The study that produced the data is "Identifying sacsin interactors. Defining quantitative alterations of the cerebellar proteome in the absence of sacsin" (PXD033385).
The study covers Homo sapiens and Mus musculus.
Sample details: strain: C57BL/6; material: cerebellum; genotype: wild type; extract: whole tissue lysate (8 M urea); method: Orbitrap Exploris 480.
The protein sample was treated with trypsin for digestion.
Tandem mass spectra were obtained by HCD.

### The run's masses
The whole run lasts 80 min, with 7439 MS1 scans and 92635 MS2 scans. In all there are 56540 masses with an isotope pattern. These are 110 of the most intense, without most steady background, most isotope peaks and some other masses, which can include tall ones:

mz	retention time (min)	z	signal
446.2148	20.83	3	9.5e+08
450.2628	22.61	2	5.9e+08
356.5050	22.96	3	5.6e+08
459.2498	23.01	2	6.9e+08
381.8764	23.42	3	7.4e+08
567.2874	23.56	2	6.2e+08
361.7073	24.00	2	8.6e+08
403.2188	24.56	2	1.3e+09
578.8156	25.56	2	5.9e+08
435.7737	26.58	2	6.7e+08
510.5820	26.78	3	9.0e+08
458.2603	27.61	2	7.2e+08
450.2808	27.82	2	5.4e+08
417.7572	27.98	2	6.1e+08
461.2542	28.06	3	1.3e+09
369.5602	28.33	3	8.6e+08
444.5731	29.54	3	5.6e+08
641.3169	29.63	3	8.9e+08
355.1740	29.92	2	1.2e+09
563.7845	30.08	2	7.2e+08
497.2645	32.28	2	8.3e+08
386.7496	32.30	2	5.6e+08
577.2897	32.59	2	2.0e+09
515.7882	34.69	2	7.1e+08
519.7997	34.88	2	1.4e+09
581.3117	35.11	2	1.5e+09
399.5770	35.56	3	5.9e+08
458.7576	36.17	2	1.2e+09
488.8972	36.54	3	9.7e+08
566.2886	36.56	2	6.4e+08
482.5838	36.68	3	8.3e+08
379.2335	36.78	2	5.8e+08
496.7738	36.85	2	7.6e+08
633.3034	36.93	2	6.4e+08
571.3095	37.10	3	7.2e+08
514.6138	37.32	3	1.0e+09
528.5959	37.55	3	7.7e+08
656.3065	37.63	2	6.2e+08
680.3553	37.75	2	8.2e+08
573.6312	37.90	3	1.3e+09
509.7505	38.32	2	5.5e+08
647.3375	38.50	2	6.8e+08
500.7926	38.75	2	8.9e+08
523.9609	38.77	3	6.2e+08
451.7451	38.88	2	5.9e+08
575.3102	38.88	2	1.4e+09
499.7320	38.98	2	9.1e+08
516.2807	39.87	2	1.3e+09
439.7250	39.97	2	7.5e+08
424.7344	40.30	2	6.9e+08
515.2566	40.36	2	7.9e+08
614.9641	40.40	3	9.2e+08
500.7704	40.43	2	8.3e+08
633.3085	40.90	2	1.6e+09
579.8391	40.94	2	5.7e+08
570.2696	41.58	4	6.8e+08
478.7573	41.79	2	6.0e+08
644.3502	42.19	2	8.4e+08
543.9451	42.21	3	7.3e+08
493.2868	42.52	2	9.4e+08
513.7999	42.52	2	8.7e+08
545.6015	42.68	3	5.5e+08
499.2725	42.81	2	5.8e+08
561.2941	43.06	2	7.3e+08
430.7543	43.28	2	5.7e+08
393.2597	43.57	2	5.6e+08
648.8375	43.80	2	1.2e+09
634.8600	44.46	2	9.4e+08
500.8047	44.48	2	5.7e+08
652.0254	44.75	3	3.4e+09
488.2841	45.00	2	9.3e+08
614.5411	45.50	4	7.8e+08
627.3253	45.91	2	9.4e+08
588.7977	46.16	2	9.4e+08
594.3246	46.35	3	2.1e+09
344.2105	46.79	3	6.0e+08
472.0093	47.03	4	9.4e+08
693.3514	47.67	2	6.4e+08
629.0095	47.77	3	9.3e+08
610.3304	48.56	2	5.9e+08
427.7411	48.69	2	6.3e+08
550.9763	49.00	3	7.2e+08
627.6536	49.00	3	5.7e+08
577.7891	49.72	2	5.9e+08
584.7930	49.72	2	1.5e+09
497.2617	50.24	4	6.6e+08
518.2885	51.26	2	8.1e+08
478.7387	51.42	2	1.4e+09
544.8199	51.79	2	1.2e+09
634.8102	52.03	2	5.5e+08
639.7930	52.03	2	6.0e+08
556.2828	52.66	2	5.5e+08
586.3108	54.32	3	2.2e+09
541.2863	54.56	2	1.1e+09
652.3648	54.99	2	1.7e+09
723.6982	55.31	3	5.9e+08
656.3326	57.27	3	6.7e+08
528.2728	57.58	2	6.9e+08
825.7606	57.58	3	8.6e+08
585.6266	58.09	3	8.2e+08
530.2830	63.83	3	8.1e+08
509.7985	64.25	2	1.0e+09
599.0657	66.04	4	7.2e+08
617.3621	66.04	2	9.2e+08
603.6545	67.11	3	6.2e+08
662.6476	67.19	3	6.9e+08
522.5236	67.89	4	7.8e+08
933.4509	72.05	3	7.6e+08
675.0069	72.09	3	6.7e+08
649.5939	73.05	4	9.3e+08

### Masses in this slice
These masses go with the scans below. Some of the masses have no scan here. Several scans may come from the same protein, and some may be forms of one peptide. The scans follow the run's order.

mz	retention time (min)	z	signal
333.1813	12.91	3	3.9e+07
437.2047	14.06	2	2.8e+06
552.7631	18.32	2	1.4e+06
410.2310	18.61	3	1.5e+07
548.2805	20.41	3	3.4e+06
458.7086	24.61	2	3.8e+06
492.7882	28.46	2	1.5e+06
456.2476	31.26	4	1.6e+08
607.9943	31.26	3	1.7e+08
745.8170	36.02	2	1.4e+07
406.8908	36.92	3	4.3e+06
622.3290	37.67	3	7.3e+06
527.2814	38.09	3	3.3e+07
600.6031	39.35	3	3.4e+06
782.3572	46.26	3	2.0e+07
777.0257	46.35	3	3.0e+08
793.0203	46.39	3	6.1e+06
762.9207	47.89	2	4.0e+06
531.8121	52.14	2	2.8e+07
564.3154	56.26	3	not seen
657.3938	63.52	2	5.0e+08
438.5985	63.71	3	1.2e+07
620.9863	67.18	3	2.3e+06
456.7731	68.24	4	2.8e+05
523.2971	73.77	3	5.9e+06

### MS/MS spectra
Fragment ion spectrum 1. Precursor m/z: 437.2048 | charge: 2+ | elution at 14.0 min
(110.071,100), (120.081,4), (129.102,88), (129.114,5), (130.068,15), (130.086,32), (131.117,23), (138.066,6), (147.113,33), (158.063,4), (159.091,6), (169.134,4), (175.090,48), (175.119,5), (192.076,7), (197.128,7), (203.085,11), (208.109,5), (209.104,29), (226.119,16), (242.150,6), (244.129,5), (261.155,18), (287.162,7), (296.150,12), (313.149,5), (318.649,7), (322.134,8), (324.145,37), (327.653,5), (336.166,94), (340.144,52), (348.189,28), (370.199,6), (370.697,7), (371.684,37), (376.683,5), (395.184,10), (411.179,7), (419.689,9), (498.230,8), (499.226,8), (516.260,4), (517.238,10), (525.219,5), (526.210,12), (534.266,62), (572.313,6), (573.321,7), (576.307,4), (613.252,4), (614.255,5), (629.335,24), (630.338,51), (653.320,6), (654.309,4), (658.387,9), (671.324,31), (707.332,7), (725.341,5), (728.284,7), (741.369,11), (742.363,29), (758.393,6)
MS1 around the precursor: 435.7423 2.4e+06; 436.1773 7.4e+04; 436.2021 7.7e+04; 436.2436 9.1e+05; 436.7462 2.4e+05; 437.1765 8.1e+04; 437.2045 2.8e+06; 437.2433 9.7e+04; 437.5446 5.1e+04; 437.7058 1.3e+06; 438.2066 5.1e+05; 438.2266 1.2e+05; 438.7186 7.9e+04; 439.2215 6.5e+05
Best match: MAHWSNK, almost certain
Protein: Glutathione S-transferase Mu 1 (Gstm1, P10649)
Peak labels: 147.113 [y(1)] | 261.155 [y(2)] | 348.189 [y(3)] | 534.266 [y(4)] | 671.324 [y(5)] | 336.166 [y(5) 2+] | 742.363 [y(6)] | 371.684 [y(6) 2+] | 203.085 [b(2)] | 340.144 [b(3)] | 613.252 [b(5)] | 129.102 [y(1)-H2O] | 130.086 [y(1)-NH3] | 244.129 [y(2)-NH3] | 516.260 [y(4)-H2O] | 517.238 [y(4)-NH3] | 653.320 [y(5)-H2O] | 327.653 [y(5)-NH3 2+] | 725.341 [y(6)-NH3] | 322.134 [b(3)-H2O] | 175.090 [a(2)] | 209.104 [AH internal] | 296.150 [HW-CO internal] | 324.145 [HW internal] | 395.184 [AHW internal] | 411.179 [HWS internal] | 525.219 [HWSN internal] | 110.071 [Imm-H] | 159.091 [Imm-W]

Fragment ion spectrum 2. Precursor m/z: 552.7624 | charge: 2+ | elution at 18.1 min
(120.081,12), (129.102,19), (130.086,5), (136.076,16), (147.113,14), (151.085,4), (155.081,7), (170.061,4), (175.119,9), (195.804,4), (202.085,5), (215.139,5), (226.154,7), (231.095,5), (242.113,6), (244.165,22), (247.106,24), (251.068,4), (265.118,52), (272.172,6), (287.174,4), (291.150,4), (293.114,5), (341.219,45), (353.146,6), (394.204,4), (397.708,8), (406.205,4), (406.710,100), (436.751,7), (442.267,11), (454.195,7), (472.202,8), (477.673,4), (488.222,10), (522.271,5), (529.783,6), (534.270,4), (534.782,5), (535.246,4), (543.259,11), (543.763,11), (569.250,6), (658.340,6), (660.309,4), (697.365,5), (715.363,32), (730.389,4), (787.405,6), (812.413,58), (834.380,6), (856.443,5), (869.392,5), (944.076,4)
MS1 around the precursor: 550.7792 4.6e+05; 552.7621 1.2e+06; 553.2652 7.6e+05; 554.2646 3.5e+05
Best match: EYPGSETPPK, almost certain
Protein: Glutamate receptor 4 (Gria4, Q9Z2W8)
Peak labels: 147.113 [y(1)] | 244.165 [y(2)] | 341.219 [y(3)] | 442.267 [y(4)] | 658.340 [y(6)] | 715.363 [y(7)] | 812.413 [y(8)] | 406.710 [y(8) 2+] | 293.114 [b(2)] | 129.102 [y(1)-H2O] | 130.086 [y(1)-NH3] | 226.154 [y(2)-H2O] | 397.708 [y(8)-H2O 2+] | 265.118 [a(2)] | 543.763 [p-H2O 2+] | 155.081 [PG internal] | 242.113 [PGS internal] | 472.202 [PGSET internal] | 136.076 [Imm-Y]

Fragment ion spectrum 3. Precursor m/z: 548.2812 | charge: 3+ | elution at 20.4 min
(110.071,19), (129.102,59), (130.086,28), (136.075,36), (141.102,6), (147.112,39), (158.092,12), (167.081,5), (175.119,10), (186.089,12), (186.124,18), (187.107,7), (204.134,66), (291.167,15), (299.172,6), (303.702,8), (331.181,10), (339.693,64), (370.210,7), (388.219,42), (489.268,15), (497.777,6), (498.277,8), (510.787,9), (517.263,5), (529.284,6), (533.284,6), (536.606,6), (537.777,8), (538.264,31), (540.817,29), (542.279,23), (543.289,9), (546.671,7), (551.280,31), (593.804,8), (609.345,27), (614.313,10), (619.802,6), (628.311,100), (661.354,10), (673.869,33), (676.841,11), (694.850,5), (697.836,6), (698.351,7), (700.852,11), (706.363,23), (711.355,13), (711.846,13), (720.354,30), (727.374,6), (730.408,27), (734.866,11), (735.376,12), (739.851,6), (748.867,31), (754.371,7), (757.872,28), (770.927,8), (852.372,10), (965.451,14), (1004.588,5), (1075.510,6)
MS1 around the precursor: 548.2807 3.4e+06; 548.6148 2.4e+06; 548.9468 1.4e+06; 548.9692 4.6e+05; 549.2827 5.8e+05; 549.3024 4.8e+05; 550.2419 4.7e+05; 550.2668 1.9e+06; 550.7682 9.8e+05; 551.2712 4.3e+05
Best match: RHRLDLGEDYPSGK, almost certain
Protein: ATP-dependent RNA helicase DHX15 (Dhx15, O35286)
Peak labels: 147.112 [y(1)] | 204.134 [y(2)] | 291.167 [y(3)] | 388.219 [y(4)] | 551.280 [y(5)] | 852.372 [y(8)] | 965.451 [y(9)] | 339.693 [b(5) 2+] | 489.268 [b(8) 2+] | 628.311 [b(10) 2+] | 676.841 [b(11) 2+] | 720.354 [b(12) 2+] | 748.867 [b(13) 2+] | 129.102 [y(1)-H2O] | 130.086 [y(1)-NH3] | 186.124 [y(2)-H2O] | 187.107 [y(2)-NH3] | 370.210 [y(4)-H2O] | 734.866 [y(13)-H2O 2+] | 661.354 [b(5)-NH3] | 331.181 [b(5)-NH3 2+] | 537.777 [b(9)-H2O 2+] | 538.264 [b(9)-NH3 2+] | 619.802 [b(10)-NH3 2+] | 711.355 [b(12)-H2O 2+] | 711.846 [b(12)-NH3 2+] | 542.279 [p-H2O 3+] | 110.071 [Imm-H] | 136.075 [Imm-Y]

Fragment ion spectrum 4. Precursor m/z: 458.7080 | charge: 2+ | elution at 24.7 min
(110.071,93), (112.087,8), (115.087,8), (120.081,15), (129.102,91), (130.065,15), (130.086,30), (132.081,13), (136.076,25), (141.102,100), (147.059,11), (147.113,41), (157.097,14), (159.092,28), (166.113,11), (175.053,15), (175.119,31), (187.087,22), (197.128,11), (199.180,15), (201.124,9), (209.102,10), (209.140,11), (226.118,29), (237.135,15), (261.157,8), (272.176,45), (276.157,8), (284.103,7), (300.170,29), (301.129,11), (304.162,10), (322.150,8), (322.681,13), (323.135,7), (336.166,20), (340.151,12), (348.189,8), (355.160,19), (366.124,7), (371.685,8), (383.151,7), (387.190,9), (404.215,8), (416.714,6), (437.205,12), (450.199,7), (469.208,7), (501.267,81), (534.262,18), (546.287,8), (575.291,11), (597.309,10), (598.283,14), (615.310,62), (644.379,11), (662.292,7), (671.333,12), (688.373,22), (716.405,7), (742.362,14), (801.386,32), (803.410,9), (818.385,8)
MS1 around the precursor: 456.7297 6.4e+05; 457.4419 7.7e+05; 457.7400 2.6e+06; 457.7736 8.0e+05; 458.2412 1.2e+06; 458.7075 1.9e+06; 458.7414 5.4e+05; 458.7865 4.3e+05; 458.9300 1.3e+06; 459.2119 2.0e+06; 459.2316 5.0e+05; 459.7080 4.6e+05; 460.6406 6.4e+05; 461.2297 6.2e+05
Against scan 1, this peptide measures about 43.01 Da heavier. Recurring here: scan 1's y(1), y(2), y(3), y(4), y(5), y(5) 2+, y(6) and y(6) 2+. Moved by the same mass: scan 1's b(3) to 383.151.
Best match: [+43.0058]-MAHWSNK, highly likely
Protein: Glutathione S-transferase Mu 1 (Gstm1, P10649)
Peak labels: 147.113 [y(1)] | 261.157 [y(2)] | 348.189 [y(3)] | 534.262 [y(4)] | 671.333 [y(5)] | 336.166 [y(5) 2+] | 742.362 [y(6)] | 371.685 [y(6) 2+] | 175.053 [b(1)] | 383.151 [b(3)] | 129.102 [y(1)-H2O] | 130.086 [y(1)-NH3] | 147.059 [a(1)] | 355.160 [a(3)] | 450.199 [p-NH3 2+] | 110.071 [Imm-H] | 159.092 [Imm-W]

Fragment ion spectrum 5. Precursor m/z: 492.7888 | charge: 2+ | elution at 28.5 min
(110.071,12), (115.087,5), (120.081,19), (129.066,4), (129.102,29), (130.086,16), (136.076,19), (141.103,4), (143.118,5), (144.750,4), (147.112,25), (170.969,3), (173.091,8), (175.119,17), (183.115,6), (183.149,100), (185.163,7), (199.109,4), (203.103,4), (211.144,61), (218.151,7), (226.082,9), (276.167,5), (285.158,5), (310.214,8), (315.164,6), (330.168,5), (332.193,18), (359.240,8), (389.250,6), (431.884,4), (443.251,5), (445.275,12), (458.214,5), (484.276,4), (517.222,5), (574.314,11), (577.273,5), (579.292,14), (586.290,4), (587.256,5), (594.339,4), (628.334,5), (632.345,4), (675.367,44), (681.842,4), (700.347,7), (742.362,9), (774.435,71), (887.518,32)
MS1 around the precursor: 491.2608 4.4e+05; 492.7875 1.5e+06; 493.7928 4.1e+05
Best match: PLVTEINAK, almost certain
Protein: Intermembrane lipid transfer protein VPS13A (Vps13a, Q5H8C4)
Peak labels: 147.112 [y(1)] | 218.151 [y(2)] | 332.193 [y(3)] | 445.275 [y(4)] | 574.314 [y(5)] | 675.367 [y(6)] | 774.435 [y(7)] | 887.518 [y(8)] | 211.144 [b(2)] | 310.214 [b(3)] | 129.102 [y(1)-H2O] | 130.086 [y(1)-NH3] | 315.164 [y(3)-NH3] | 183.149 [a(2)] | 484.276 [p-NH3 2+] | 330.168 [VTE internal] | 443.251 [LVTE internal]

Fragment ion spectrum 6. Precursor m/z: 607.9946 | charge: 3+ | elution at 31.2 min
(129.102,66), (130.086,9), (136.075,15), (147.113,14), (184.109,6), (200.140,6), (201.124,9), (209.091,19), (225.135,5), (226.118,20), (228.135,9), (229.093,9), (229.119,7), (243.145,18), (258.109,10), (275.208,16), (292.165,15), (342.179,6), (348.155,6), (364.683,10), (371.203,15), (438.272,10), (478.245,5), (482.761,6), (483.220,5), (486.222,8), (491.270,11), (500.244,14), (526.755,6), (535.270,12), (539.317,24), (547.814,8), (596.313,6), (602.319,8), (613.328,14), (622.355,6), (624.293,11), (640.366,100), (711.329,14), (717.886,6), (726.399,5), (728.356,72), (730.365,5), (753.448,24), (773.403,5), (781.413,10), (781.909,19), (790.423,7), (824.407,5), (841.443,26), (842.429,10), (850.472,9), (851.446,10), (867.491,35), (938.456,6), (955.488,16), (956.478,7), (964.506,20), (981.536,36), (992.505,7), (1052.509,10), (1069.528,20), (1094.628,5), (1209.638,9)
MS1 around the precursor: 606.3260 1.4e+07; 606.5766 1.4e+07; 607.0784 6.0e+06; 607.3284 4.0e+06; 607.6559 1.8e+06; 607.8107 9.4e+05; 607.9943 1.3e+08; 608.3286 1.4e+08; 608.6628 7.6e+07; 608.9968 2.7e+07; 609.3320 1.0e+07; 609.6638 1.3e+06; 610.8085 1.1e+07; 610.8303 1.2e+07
Best match: NKQELDINNITTYKK, almost certain
Protein: Calbindin (Calb1, P12658)
Peak labels: 147.113 [y(1)] | 275.208 [y(2)] | 438.272 [y(3)] | 539.317 [y(4)] | 640.366 [y(5)] | 753.448 [y(6)] | 867.491 [y(7)] | 981.536 [y(8)] | 491.270 [y(8) 2+] | 1094.628 [y(9)] | 547.814 [y(9) 2+] | 1209.638 [y(10)] | 726.399 [y(12) 2+] | 790.423 [y(13) 2+] | 243.145 [b(2)] | 371.203 [b(3)] | 500.244 [b(4)] | 613.328 [b(5)] | 728.356 [b(6)] | 364.683 [b(6) 2+] | 841.443 [b(7)] | 955.488 [b(8)] | 478.245 [b(8) 2+] | 1069.528 [b(9)] | 535.270 [b(9) 2+] | 129.102 [y(1)-H2O] | 130.086 [y(1)-NH3] | 622.355 [y(5)-H2O] | 850.472 [y(7)-NH3] | 964.506 [y(8)-NH3] | 482.761 [y(8)-NH3 2+] | 717.886 [y(12)-NH3 2+] | 781.413 [y(13)-H2O 2+] | 781.909 [y(13)-NH3 2+] | 225.135 [b(2)-H2O] | 226.118 [b(2)-NH3] | 483.220 [b(4)-NH3] | 596.313 [b(5)-NH3] | 711.329 [b(6)-NH3] | 824.407 [b(7)-NH3] | 938.456 [b(8)-NH3] | 1052.509 [b(9)-NH3] | 526.755 [b(9)-NH3 2+] | 602.319 [p-NH3 3+] | 200.140 [IN-CO internal] | 201.124 [LD-CO internal] | 228.135 [IN internal] | 229.093 [NN internal] | 229.119 [LD internal] | 258.109 [QE internal] | 292.165 [YK internal] | 342.179 [INN internal] | 486.222 [QELD internal] | 136.075 [Imm-Y]

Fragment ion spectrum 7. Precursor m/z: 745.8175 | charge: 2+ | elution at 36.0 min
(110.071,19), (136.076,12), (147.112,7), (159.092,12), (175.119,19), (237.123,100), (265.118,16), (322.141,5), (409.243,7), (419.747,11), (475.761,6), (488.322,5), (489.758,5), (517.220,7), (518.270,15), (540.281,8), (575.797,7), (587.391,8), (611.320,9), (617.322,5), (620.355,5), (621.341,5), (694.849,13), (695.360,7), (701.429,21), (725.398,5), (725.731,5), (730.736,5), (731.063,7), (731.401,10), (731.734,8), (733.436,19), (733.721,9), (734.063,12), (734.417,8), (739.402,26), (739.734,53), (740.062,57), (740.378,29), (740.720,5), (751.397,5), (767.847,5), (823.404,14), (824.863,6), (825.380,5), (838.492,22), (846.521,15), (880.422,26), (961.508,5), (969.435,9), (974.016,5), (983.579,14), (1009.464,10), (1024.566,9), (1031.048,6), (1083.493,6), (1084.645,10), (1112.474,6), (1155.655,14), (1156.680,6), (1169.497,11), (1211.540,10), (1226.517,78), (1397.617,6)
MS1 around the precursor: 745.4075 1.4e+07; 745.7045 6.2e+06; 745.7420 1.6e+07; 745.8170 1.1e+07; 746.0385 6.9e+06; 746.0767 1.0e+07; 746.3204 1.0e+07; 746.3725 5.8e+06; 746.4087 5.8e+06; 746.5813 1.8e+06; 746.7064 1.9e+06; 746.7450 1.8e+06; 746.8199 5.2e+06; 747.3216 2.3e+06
Best match: TYGGCEGPDAMYVK, almost certain
Protein: Elongin-C (Eloc, P83940)
Peak labels: 147.112 [y(1)] | 409.243 [y(3)] | 540.281 [y(4)] | 611.320 [y(5)] | 823.404 [y(7)] | 880.422 [y(8)] | 1009.464 [y(9)] | 1112.474 [y(10)] | 1169.497 [y(11)] | 1226.517 [y(12)] | 265.118 [b(2)] | 322.141 [b(3)] | 237.123 [a(2)] | 136.076 [Imm-Y]

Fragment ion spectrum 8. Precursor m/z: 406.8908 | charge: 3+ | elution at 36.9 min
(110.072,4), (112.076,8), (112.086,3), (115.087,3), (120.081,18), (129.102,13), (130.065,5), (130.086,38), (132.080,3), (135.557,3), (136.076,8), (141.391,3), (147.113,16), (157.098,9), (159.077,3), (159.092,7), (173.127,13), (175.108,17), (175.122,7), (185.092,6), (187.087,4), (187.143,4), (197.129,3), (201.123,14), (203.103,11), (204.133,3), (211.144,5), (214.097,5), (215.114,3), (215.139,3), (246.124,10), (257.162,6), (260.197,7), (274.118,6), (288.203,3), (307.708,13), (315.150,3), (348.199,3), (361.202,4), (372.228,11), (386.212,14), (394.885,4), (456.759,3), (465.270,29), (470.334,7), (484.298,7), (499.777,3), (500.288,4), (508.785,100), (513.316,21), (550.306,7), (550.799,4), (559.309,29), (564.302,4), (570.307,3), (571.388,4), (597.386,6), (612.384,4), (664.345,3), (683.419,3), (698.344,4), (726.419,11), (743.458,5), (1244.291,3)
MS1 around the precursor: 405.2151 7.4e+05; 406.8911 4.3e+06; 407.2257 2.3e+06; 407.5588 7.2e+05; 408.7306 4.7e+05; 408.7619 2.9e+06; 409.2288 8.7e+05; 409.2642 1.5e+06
Best match: TTSWELGRLR, almost certain
Protein: Alanyl-tRNA editing protein Aarsd1 (Aarsd1, Q3THG9)
Peak labels: 288.203 [y(2)] | 307.708 [y(5) 2+] | 743.458 [y(6)] | 372.228 [y(6) 2+] | 465.270 [y(7) 2+] | 508.785 [y(8) 2+] | 559.309 [y(9) 2+] | 203.103 [b(2)] | 484.298 [y(4)-NH3] | 597.386 [y(5)-NH3] | 726.419 [y(6)-NH3] | 456.759 [y(7)-NH3 2+] | 499.777 [y(8)-H2O 2+] | 550.306 [y(9)-H2O 2+] | 550.799 [y(9)-NH3 2+] | 185.092 [b(2)-H2O] | 175.108 [a(2)] | 246.124 [SW-CO internal] | 274.118 [SW internal] | 112.086 [Imm-R-NH3] | 159.092 [Imm-W]

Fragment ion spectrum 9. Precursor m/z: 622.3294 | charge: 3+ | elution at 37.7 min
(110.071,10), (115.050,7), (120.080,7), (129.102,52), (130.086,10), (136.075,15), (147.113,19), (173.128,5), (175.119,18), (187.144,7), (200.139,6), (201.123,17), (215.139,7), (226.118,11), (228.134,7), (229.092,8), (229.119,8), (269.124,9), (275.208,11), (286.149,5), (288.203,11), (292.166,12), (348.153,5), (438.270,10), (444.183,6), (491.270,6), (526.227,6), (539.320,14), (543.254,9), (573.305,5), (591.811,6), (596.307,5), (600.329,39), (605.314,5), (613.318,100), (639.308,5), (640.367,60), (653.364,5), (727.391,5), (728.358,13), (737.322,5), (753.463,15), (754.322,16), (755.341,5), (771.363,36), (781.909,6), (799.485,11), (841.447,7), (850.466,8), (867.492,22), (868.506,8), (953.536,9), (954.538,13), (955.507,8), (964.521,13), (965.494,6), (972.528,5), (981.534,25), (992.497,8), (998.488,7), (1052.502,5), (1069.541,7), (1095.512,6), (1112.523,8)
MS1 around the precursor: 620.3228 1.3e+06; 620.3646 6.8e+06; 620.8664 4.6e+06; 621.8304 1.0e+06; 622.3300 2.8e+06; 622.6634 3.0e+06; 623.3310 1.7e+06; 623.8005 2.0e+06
Compared with scan 6, the neutral mass is about 43.00 Da heavier. Shared peaks include scan 6's y(1), y(2), y(3), y(4), y(5), y(7), y(8) and y(8) 2+. Moved by the same mass: scan 6's b(2) to 286.149, b(4) to 543.254, b(6) to 771.363, b(8) to 998.488, b(9) to 1112.523.
Best match: [+43.0058]-NKQELDINNITTYKK, highly likely
Protein: Calbindin (Calb1, P12658)
Peak labels: 147.113 [y(1)] | 275.208 [y(2)] | 438.270 [y(3)] | 539.320 [y(4)] | 640.367 [y(5)] | 867.492 [y(7)] | 981.534 [y(8)] | 491.270 [y(8) 2+] | 286.149 [b(2)] | 543.254 [b(4)] | 771.363 [b(6)] | 998.488 [b(8)] | 1112.523 [b(9)] | 613.318 [b(10) 2+] | 129.102 [y(1)-H2O] | 130.086 [y(1)-NH3] | 850.466 [y(7)-NH3] | 964.521 [y(8)-NH3] | 653.364 [y(11)-NH3 2+] | 781.909 [y(13)-NH3 2+] | 269.124 [b(2)-NH3] | 526.227 [b(4)-NH3] | 639.308 [b(5)-NH3] | 1095.512 [b(9)-NH3] | 187.144 [IT-CO internal] | 200.139 [IN-CO internal] | 201.123 [LD-CO internal] | 215.139 [IT internal] | 228.134 [IN internal] | 229.092 [NN internal] | 229.119 [LD internal] | 292.166 [YK internal] | 136.075 [Imm-Y]

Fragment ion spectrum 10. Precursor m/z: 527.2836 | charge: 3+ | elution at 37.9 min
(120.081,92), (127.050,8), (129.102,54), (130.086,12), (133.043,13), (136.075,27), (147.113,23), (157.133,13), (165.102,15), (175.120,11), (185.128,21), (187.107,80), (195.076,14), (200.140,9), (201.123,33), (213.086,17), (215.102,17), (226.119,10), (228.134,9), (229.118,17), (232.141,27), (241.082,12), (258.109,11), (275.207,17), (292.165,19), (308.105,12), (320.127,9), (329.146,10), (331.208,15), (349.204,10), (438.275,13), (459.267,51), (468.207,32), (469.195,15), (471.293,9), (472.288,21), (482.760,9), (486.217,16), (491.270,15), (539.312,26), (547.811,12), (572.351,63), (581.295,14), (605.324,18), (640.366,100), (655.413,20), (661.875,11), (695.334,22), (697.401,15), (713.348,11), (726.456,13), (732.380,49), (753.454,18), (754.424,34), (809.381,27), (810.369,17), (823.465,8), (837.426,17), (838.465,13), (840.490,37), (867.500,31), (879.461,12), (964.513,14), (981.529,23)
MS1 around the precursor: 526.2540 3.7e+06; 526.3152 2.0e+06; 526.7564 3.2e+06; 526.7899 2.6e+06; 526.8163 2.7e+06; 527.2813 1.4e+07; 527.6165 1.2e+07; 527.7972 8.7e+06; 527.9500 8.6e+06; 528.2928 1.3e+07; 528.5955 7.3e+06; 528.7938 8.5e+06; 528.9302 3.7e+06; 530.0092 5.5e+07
Against scan 6, this peptide measures about 242.13 Da lighter. Recurring here: scan 6's y(3), y(4), y(5), y(6), y(7), y(8), y(8) 2+ and y(9) 2+. Shifted by that mass, divided by the ion's charge: scan 6's b(4) to 258.109 (b(2) here), b(6) to 486.217 (b(4) here), b(8) to 713.348 (b(6) here), y(12) 2+ to 605.324 (y(10) 2+ here).
Best match: QELDINNITTYKK, almost certain
Protein: Calbindin (Calb1, P12658)
Peak labels: 147.113 [y(1)] | 275.207 [y(2)] | 438.275 [y(3)] | 539.312 [y(4)] | 640.366 [y(5)] | 753.454 [y(6)] | 867.500 [y(7)] | 981.529 [y(8)] | 491.270 [y(8) 2+] | 547.811 [y(9) 2+] | 605.324 [y(10) 2+] | 661.875 [y(11) 2+] | 258.109 [b(2)] | 486.217 [b(4)] | 713.348 [b(6)] | 129.102 [y(1)-H2O] | 130.086 [y(1)-NH3] | 964.513 [y(8)-NH3] | 482.760 [y(8)-NH3 2+] | 241.082 [b(2)-NH3] | 468.207 [b(4)-H2O] | 469.195 [b(4)-NH3] | 581.295 [b(5)-H2O] | 695.334 [b(6)-H2O] | 809.381 [b(7)-H2O] | 810.369 [b(7)-NH3] | 136.075 [Imm-Y]
Apparently also in the isolation window: GDFC[+57.0215]IQVGR, 2+, precursor 526.25. Ions: 175.120 [y(1)] | 232.141 [y(2)] | 331.208 [y(3)] | 459.267 [y(4)] | 572.351 [y(5)] | 732.380 [y(6)]

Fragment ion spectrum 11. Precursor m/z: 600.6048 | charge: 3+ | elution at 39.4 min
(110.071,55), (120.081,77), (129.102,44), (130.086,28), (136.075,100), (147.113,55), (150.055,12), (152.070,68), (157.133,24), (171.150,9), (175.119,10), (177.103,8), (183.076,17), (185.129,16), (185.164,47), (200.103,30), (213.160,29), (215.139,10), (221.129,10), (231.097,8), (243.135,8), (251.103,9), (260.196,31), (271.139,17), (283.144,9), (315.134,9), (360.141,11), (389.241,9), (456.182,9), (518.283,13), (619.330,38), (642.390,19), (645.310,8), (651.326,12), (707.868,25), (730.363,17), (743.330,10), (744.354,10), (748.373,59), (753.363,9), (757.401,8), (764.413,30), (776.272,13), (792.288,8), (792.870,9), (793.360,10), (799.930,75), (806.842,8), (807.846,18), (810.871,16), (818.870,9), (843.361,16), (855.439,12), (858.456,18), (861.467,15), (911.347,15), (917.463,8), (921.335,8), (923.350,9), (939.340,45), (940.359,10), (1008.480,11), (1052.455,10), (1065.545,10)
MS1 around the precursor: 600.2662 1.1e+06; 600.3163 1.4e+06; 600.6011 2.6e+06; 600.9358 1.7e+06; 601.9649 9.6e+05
Best match: unknown

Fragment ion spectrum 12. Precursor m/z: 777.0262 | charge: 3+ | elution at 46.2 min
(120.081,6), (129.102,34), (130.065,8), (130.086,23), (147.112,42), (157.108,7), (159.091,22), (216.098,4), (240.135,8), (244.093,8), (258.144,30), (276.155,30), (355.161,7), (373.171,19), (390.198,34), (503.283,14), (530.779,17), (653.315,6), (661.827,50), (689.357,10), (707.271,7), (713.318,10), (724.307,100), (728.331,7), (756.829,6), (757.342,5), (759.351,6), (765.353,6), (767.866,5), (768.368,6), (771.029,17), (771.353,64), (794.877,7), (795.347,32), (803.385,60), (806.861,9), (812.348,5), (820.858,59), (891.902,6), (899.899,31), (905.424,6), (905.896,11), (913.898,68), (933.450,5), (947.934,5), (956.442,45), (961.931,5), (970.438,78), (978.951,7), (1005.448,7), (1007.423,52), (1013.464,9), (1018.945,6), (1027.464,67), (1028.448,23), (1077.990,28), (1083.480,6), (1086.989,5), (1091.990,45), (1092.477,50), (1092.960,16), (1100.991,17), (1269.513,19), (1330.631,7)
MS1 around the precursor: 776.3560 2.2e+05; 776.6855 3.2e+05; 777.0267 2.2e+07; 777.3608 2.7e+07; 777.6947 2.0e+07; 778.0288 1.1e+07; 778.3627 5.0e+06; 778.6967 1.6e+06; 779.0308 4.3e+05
Best match: RYTMGDAPDFDRSQWLNEK, almost certain
Protein: Glutathione S-transferase Mu 1 (Gstm1, P10649)
Peak labels: 147.112 [y(1)] | 276.155 [y(2)] | 390.198 [y(3)] | 503.283 [y(4)] | 689.357 [y(5)] | 530.779 [y(8) 2+] | 661.827 [y(10) 2+] | 767.866 [y(12) 2+] | 803.385 [y(13) 2+] | 1005.448 [y(17) 2+] | 1086.989 [y(18) 2+] | 724.307 [b(6)] | 795.347 [b(7)] | 1007.423 [b(9)] | 1269.513 [b(11)] | 713.318 [b(12) 2+] | 756.829 [b(13) 2+] | 820.858 [b(14) 2+] | 913.898 [b(15) 2+] | 970.438 [b(16) 2+] | 1027.464 [b(17) 2+] | 1091.990 [b(18) 2+] | 129.102 [y(1)-H2O] | 130.086 [y(1)-NH3] | 258.144 [y(2)-H2O] | 373.171 [y(3)-NH3] | 653.315 [y(10)-NH3 2+] | 759.351 [y(12)-NH3 2+] | 794.877 [y(13)-NH3 2+] | 812.348 [b(14)-NH3 2+] | 961.931 [b(16)-NH3 2+] | 1018.945 [b(17)-NH3 2+] | 771.029 [p-H2O 3+] | 771.353 [p-NH3 3+] | 216.098 [SQ internal] | 244.093 [NE internal] | 120.081 [Imm-F] | 159.091 [Imm-W] | 768.368 [y(12) 2+ isotope]

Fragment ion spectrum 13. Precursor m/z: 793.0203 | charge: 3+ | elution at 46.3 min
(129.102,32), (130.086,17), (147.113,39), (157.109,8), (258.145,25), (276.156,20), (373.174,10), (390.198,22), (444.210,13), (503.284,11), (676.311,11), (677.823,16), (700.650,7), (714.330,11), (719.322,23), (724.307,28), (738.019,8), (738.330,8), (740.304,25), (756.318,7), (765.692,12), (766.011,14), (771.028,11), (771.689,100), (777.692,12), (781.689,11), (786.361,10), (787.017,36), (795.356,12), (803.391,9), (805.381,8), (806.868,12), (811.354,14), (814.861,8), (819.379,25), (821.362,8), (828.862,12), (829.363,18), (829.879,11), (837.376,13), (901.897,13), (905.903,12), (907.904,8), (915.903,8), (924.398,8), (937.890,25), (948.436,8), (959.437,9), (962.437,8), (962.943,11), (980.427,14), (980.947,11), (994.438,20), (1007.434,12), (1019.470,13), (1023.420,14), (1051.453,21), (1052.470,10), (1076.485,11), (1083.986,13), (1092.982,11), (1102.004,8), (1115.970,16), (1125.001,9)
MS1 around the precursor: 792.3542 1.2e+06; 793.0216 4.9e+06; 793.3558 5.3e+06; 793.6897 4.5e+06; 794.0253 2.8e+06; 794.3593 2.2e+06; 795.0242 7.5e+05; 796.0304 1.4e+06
Best match: RYTM[+15.9949]GDAPDFDRSQW[+31.9898]LNEK, about even
Protein: Glutathione S-transferase Mu 1 (Gstm1, P10649), if the peptide is right
Peak labels: 147.113 [y(1)] | 276.156 [y(2)] | 390.198 [y(3)] | 503.284 [y(4)] | 677.823 [y(10) 2+] | 819.379 [y(13) 2+] | 740.304 [b(6)] | 1023.420 [b(9)] | 828.862 [b(14) 2+] | 937.890 [b(15) 2+] | 994.438 [b(16) 2+] | 1051.453 [b(17) 2+] | 1115.970 [b(18) 2+] | 129.102 [y(1)-H2O] | 130.086 [y(1)-NH3] | 258.145 [y(2)-H2O] | 373.174 [y(3)-NH3] | 756.318 [b(13)-NH3 2+] | 771.689 [p-CH4SO 3+] | 787.017 [p-H2O 3+] | 829.363 [b(14) 2+ isotope]

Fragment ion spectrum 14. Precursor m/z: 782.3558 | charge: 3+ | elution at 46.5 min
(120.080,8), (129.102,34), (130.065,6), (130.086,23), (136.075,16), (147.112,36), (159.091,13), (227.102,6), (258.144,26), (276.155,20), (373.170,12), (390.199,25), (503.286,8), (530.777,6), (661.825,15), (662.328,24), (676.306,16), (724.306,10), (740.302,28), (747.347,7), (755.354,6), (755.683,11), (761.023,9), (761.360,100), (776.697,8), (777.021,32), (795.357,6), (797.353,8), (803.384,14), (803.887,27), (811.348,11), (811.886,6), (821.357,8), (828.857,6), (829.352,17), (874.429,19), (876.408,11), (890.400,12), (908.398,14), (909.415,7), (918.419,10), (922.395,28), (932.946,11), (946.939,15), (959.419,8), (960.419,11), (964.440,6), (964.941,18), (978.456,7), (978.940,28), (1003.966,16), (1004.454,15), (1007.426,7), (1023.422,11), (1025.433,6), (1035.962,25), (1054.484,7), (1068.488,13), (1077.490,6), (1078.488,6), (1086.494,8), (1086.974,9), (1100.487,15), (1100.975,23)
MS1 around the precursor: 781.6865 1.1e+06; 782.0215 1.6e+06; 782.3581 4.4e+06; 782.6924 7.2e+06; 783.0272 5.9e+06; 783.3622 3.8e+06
Against scan 12, the neutral mass is about 15.99 Da heavier. Recurring here: scan 12's y(1), y(2), y(3), y(4), y(8) 2+, y(10) 2+ and y(13) 2+. Moved by the same mass, divided by the ion's charge: that scan's b(6) to 740.302, b(7) to 811.348, b(9) to 1023.422, b(14) 2+ to 828.857.
Best match: RYTM[+15.9949]GDAPDFDRSQWLNEK, almost certain
Protein: Glutathione S-transferase Mu 1 (Gstm1, P10649)
Peak labels: 147.112 [y(1)] | 276.155 [y(2)] | 390.199 [y(3)] | 503.286 [y(4)] | 530.777 [y(8) 2+] | 661.825 [y(10) 2+] | 803.384 [y(13) 2+] | 740.302 [b(6)] | 811.348 [b(7)] | 908.398 [b(8)] | 1023.422 [b(9)] | 828.857 [b(14) 2+] | 978.456 [b(16) 2+] | 129.102 [y(1)-H2O] | 130.086 [y(1)-NH3] | 258.144 [y(2)-H2O] | 373.170 [y(3)-NH3] | 1004.454 [y(17)-H2O 2+] | 676.306 [b(6)-CH4SO] | 747.347 [b(7)-CH4SO] | 959.419 [b(9)-CH4SO] | 761.023 [p-CH4SO 3+] | 120.080 [Imm-F] | 136.075 [Imm-Y] | 159.091 [Imm-W] | 662.328 [y(10) 2+ isotope]

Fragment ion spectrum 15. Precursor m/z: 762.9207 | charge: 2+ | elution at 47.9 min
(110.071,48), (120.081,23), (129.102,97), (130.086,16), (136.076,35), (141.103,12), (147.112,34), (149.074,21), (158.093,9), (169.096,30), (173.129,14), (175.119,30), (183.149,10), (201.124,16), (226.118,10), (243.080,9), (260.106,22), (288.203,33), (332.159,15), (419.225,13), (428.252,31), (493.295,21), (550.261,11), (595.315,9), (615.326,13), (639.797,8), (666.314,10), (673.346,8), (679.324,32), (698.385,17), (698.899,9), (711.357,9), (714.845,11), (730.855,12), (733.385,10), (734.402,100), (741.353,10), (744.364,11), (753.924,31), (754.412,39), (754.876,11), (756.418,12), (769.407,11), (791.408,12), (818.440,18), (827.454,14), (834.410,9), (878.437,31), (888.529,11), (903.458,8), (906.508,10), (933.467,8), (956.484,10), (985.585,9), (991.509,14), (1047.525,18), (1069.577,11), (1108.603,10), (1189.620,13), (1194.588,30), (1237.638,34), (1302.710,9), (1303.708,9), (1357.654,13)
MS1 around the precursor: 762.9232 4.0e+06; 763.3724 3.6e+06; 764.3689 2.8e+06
Best match: EVARLEAPLEELR, almost certain
Protein: 26S proteasome non-ATPase regulatory subunit 5 (Psmd5, Q8BJY1)
Peak labels: 175.119 [y(1)] | 288.203 [y(2)] | 756.418 [y(6)] | 827.454 [y(7)] | 1069.577 [y(9)] | 698.385 [b(6)] | 769.407 [b(7)] | 1108.603 [b(10)] | 1237.638 [b(11)] | 158.093 [y(1)-NH3] | 201.124 [a(2)] | 753.924 [p-H2O 2+] | 754.412 [p-NH3 2+]
Apparently also in the isolation window: MQTDKPFDQTTISLQMGTNK, 3+, precursor 762.04. Ions: 147.112 [y(1)] | 260.106 [b(2)] | 419.225 [y(4)] | 550.261 [y(5)] | 791.408 [y(7)] | 878.437 [y(8)]

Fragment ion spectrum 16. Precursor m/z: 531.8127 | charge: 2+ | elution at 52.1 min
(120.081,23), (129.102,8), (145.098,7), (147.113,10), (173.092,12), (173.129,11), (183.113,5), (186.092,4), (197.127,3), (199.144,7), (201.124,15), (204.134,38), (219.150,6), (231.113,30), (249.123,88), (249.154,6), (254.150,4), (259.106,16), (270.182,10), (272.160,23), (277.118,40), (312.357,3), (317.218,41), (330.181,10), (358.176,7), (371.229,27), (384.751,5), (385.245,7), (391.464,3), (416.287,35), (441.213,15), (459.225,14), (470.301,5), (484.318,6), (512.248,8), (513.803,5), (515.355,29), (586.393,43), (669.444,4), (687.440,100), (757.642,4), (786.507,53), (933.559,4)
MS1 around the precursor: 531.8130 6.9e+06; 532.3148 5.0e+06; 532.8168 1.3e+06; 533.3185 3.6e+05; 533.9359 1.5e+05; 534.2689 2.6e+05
Best match: EFVTAVVLGK, almost certain
Protein: Diacylglycerol lipase-alpha (Dagla, Q6WQJ1)
Peak labels: 147.113 [y(1)] | 204.134 [y(2)] | 317.218 [y(3)] | 416.287 [y(4)] | 515.355 [y(5)] | 586.393 [y(6)] | 687.440 [y(7)] | 786.507 [y(8)] | 277.118 [b(2)] | 129.102 [y(1)-H2O] | 384.751 [y(8)-H2O 2+] | 385.245 [y(8)-NH3 2+] | 259.106 [b(2)-H2O] | 358.176 [b(3)-H2O] | 459.225 [b(4)-H2O] | 249.123 [a(2)] | 145.098 [TA-CO internal] | 173.092 [TA internal] | 173.129 [VT-CO internal] | 183.113 [VT-H2O internal] | 199.144 [VV internal] | 201.124 [VT internal] | 254.150 [VTA-H2O internal] | 270.182 [AVV internal] | 272.160 [VTA internal] | 371.229 [VTAV internal] | 120.081 [Imm-F]

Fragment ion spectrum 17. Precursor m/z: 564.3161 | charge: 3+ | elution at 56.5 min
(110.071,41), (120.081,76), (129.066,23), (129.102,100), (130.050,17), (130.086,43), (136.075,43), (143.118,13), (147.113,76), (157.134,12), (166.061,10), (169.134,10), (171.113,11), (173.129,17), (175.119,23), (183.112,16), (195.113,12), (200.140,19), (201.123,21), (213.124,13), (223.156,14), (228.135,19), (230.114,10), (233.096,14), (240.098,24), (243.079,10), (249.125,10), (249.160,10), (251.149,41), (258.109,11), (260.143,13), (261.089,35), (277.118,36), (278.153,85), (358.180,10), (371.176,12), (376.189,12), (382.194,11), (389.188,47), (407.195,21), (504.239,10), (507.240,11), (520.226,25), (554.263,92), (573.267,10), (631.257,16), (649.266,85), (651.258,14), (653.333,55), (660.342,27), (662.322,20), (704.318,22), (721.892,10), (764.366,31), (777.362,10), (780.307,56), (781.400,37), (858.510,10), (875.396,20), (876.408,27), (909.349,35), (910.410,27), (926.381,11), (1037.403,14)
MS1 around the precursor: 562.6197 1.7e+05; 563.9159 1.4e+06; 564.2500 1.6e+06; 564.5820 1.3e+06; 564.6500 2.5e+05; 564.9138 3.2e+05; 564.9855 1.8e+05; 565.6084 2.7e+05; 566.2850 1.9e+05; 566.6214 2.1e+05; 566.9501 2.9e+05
Best match: unidentified
Some peaks fit a peptide that may have been co-isolated: KMEMEMEQVFEMK, 3+, precursor 563.92. Ions: 147.113 [y(1)] | 260.143 [b(2)] | 278.153 [y(2)] | 389.188 [b(3)] | 407.195 [y(3)] | 520.226 [b(4)] | 554.263 [y(4)] | 649.266 [b(5)] | 653.333 [y(5)] | 780.307 [b(6)] | 909.349 [b(7)] | 1037.403 [b(8)]

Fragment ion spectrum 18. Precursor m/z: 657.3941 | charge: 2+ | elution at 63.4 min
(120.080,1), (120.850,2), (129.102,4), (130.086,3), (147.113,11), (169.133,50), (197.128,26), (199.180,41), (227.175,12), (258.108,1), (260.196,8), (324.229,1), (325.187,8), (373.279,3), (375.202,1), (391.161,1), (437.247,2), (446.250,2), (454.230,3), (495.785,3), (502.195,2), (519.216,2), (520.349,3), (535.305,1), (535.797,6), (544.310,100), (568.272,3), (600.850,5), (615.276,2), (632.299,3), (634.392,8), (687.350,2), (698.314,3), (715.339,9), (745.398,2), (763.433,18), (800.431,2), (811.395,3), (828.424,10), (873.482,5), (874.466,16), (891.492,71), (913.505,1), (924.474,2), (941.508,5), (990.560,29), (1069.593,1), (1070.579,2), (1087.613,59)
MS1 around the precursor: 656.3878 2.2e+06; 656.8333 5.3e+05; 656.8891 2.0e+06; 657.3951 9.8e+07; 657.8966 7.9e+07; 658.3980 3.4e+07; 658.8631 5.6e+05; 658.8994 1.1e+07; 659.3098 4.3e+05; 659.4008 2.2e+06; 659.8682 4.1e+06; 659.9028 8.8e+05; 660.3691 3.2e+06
Best match: LLPVQENFLLK, almost certain
Protein: Calbindin (Calb1, P12658) (or a close relative)
Peak labels: 147.113 [y(1)] | 260.196 [y(2)] | 373.279 [y(3)] | 520.349 [y(4)] | 634.392 [y(5)] | 763.433 [y(6)] | 891.492 [y(7)] | 446.250 [y(7) 2+] | 990.560 [y(8)] | 495.785 [y(8) 2+] | 1087.613 [y(9)] | 544.310 [y(9) 2+] | 600.850 [y(10) 2+] | 227.175 [b(2)] | 324.229 [b(3)] | 941.508 [b(8)] | 129.102 [y(1)-H2O] | 130.086 [y(1)-NH3] | 873.482 [y(7)-H2O] | 874.466 [y(7)-NH3] | 437.247 [y(7)-H2O 2+] | 1069.593 [y(9)-H2O] | 1070.579 [y(9)-NH3] | 535.305 [y(9)-H2O 2+] | 535.797 [y(9)-NH3 2+] | 924.474 [b(8)-NH3] | 199.180 [a(2)] | 169.133 [PV-CO internal] | 197.128 [PV internal] | 258.108 [QE internal] | 325.187 [PVQ internal] | 375.202 [NFL internal] | 391.161 [ENF internal] | 454.230 [PVQE internal] | 519.216 [QENF internal] | 568.272 [PVQEN internal] | 715.339 [PVQENF internal] | 120.080 [Imm-F]

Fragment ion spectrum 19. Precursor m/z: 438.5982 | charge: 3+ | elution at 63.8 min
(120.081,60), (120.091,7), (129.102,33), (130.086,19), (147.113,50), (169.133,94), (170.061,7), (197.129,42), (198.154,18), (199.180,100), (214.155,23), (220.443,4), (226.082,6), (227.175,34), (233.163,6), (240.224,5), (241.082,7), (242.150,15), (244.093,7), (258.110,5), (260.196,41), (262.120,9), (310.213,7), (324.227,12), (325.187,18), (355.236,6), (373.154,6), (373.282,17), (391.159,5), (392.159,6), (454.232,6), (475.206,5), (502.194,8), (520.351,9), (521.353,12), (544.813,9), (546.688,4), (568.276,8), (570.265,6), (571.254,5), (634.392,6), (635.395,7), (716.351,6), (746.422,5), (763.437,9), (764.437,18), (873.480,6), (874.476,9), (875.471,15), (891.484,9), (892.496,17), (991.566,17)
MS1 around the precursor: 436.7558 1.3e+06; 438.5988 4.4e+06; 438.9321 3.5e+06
Same neutral mass as scan 18, at another charge and at about the same time. Recurring here: that scan's b(3), y(1), y(2), y(3), y(4), y(5), y(6) and y(7).
Best match: LLPVQENFLLK, almost certain
Protein: Calbindin (Calb1, P12658) (or a close relative)
Peak labels: 147.113 [y(1)] | 260.196 [y(2)] | 373.282 [y(3)] | 520.351 [y(4)] | 634.392 [y(5)] | 763.437 [y(6)] | 891.484 [y(7)] | 227.175 [b(2)] | 324.227 [b(3)] | 129.102 [y(1)-H2O] | 130.086 [y(1)-NH3] | 873.480 [y(7)-H2O] | 874.476 [y(7)-NH3] | 199.180 [a(2)] | 169.133 [PV-CO internal] | 197.129 [PV internal] | 226.082 [EN-H2O internal] | 244.093 [EN internal] | 258.110 [QE internal] | 262.120 [NF internal] | 310.213 [LPV internal] | 325.187 [PVQ internal] | 391.159 [ENF internal] | 454.232 [PVQE internal] | 568.276 [PVQEN internal] | 120.081 [Imm-F]

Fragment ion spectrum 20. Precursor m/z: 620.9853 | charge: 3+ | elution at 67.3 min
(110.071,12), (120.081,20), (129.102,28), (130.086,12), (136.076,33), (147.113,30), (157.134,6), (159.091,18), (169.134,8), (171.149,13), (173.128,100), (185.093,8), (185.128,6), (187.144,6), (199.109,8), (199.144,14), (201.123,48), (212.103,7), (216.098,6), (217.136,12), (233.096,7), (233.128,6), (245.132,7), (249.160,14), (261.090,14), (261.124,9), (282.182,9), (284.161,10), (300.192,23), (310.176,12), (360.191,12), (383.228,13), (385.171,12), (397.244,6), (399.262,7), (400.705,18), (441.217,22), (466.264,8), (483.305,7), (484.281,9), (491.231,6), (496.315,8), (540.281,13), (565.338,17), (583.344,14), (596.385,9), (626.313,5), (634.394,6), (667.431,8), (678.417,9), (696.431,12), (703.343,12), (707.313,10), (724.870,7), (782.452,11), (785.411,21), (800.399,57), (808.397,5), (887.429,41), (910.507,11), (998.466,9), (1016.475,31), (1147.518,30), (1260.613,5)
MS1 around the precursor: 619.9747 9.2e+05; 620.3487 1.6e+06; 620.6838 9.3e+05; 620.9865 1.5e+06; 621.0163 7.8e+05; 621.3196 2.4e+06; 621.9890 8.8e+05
Best match: TVVVTTIMESPYVMYK, almost certain
Protein: Glutamate receptor 4 (Gria4, Q9Z2W8)
Peak labels: 147.113 [y(1)] | 310.176 [y(2)] | 441.217 [y(3)] | 540.281 [y(4)] | 703.343 [y(5)] | 800.399 [y(6)] | 400.705 [y(6) 2+] | 887.429 [y(7)] | 1016.475 [y(8)] | 1147.518 [y(9)] | 1260.613 [y(10)] | 201.123 [b(2)] | 300.192 [b(3)] | 399.262 [b(4)] | 129.102 [y(1)-H2O] | 130.086 [y(1)-NH3] | 998.466 [y(8)-H2O] | 282.182 [b(3)-H2O] | 583.344 [b(6)-H2O] | 696.431 [b(7)-H2O] | 173.128 [a(2)] | 171.149 [VV-CO internal] | 185.093 [SP internal] | 199.144 [VV internal] | 217.136 [IM-CO internal] | 233.096 [ME-CO internal] | 233.128 [PY-CO internal] | 245.132 [IM internal] | 261.090 [ME internal] | 261.124 [PY internal] | 360.191 [PYV internal] | 491.231 [PYVM internal] | 136.076 [Imm-Y]

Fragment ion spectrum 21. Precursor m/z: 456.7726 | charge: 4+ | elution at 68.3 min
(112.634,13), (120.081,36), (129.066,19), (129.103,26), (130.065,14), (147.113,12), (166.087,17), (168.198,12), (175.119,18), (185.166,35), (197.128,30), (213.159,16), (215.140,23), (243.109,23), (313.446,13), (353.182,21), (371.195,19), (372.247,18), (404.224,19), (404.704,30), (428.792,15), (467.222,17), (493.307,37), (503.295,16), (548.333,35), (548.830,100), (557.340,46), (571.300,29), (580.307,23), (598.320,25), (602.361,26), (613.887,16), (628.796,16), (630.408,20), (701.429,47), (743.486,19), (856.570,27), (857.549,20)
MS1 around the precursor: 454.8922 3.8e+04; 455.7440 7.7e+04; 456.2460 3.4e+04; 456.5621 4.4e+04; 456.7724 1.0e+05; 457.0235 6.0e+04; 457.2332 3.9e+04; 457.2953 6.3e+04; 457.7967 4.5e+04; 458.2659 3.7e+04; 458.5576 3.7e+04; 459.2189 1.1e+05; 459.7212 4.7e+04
Best match: ELQNLIQELLQARKK, almost certain
Protein: Calbindin (Calb1, P12658)
Peak labels: 147.113 [y(1)] | 630.408 [y(5)] | 743.486 [y(6)] | 372.247 [y(6) 2+] | 856.570 [y(7)] | 428.792 [y(7) 2+] | 493.307 [y(8) 2+] | 557.340 [y(9) 2+] | 613.887 [y(10) 2+] | 371.195 [b(3)] | 598.320 [b(5)] | 129.103 [y(1)-H2O] | 548.333 [y(9)-H2O 2+] | 548.830 [y(9)-NH3 2+] | 353.182 [b(3)-H2O] | 467.222 [b(4)-H2O] | 580.307 [b(5)-H2O] | 215.140 [a(2)] | 243.109 [QN internal]

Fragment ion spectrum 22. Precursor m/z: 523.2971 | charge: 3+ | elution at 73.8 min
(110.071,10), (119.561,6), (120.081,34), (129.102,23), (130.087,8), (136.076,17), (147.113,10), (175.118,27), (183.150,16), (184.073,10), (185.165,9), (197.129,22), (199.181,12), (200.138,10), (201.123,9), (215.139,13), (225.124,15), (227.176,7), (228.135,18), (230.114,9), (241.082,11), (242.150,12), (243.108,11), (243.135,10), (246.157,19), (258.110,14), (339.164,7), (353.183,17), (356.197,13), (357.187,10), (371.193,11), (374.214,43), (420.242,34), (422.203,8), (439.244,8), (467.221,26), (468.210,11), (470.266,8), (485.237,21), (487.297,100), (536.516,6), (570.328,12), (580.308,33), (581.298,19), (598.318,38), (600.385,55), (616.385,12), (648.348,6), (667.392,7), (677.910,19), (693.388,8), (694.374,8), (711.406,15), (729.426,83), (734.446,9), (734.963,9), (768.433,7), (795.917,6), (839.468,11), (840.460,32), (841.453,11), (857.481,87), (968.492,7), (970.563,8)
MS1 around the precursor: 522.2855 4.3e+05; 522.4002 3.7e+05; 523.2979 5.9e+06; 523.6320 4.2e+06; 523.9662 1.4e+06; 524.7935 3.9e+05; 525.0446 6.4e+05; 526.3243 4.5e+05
Relative to scan 21, the neutral mass is about 256.19 Da lighter. The peaks in common include scan 21's b(3) and b(5). Shifted by that mass: that scan's y(5) to 374.214 (y(3) here), y(6) to 487.297 (y(4) here), y(7) to 600.385 (y(5) here).
Best match: ELQNLIQELLQAR, almost certain
Protein: Calbindin (Calb1, P12658)
Peak labels: 175.118 [y(1)] | 246.157 [y(2)] | 374.214 [y(3)] | 487.297 [y(4)] | 600.385 [y(5)] | 729.426 [y(6)] | 857.481 [y(7)] | 970.563 [y(8)] | 243.135 [b(2)] | 371.193 [b(3)] | 485.237 [b(4)] | 598.318 [b(5)] | 711.406 [b(6)] | 839.468 [b(7)] | 968.492 [b(8)] | 357.187 [y(3)-NH3] | 470.266 [y(4)-NH3] | 840.460 [y(7)-NH3] | 420.242 [y(7)-H2O 2+] | 225.124 [b(2)-H2O] | 353.183 [b(3)-H2O] | 467.221 [b(4)-H2O] | 468.210 [b(4)-NH3] | 580.308 [b(5)-H2O] | 581.298 [b(5)-NH3] | 693.388 [b(6)-H2O] | 694.374 [b(6)-NH3] | 215.139 [a(2)] | 570.328 [a(5)] | 199.181 [LI-CO internal] | 200.138 [NL-CO internal] | 227.176 [LI internal] | 228.135 [NL internal] | 230.114 [QE-CO internal] | 242.150 [LQ internal] | 243.108 [QN internal] | 258.110 [QE internal]

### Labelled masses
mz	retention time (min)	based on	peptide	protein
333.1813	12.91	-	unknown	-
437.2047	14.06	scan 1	MAHWSNK	Gstm1
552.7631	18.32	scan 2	EYPGSETPPK	Gria4
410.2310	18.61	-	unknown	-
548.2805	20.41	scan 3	RHRLDLGEDYPSGK	Dhx15
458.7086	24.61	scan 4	[+43.0058]-MAHWSNK	Gstm1
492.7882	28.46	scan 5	PLVTEINAK	Vps13a
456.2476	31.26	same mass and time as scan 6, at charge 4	NKQELDINNITTYKK	Calb1
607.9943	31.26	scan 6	NKQELDINNITTYKK	Calb1
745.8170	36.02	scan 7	TYGGCEGPDAMYVK	Eloc
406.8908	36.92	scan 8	TTSWELGRLR	Aarsd1
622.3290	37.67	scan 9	[+43.0058]-NKQELDINNITTYKK	Calb1
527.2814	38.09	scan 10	QELDINNITTYKK	Calb1
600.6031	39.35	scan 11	unknown	-
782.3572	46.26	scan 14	RYTM[+15.9949]GDAPDFDRSQWLNEK	Gstm1
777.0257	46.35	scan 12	RYTMGDAPDFDRSQWLNEK	Gstm1
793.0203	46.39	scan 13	RYTM[+15.9949]GDAPDFDRSQW[+31.9898]LNEK (only a guess)	Gstm1, if the peptide is right
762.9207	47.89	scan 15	EVARLEAPLEELR	Psmd5
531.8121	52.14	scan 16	EFVTAVVLGK	Dagla
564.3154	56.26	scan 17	unknown	-
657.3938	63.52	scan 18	LLPVQENFLLK	Calb1 (or a close relative)
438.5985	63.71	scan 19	LLPVQENFLLK	Calb1 (or a close relative)
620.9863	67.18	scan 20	TVVVTTIMESPYVMYK	Gria4
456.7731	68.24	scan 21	ELQNLIQELLQARKK	Calb1
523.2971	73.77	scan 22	ELQNLIQELLQAR	Calb1

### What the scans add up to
- Scans 1, 4, 12 and 14: 2 peptides of Glutathione S-transferase Mu 1 (Gstm1, P10649). These scans cover residues 32-50 and 212-218 of its 218 residues. Scan 13 may belong here too.
- Scans 2 and 20: 2 peptides of Glutamate receptor 4 (Gria4, Q9Z2W8). These scans cover residues 286-295 and 416-431 of its 902 residues.
- Scans 6, 9, 10, 18, 19, 21 and 22: 5 peptides of Calbindin (Calb1, P12658). These scans cover residues 35-49, 170-180 and 222-236 of its 261 residues. 1 of the peptides could also come from a close relative.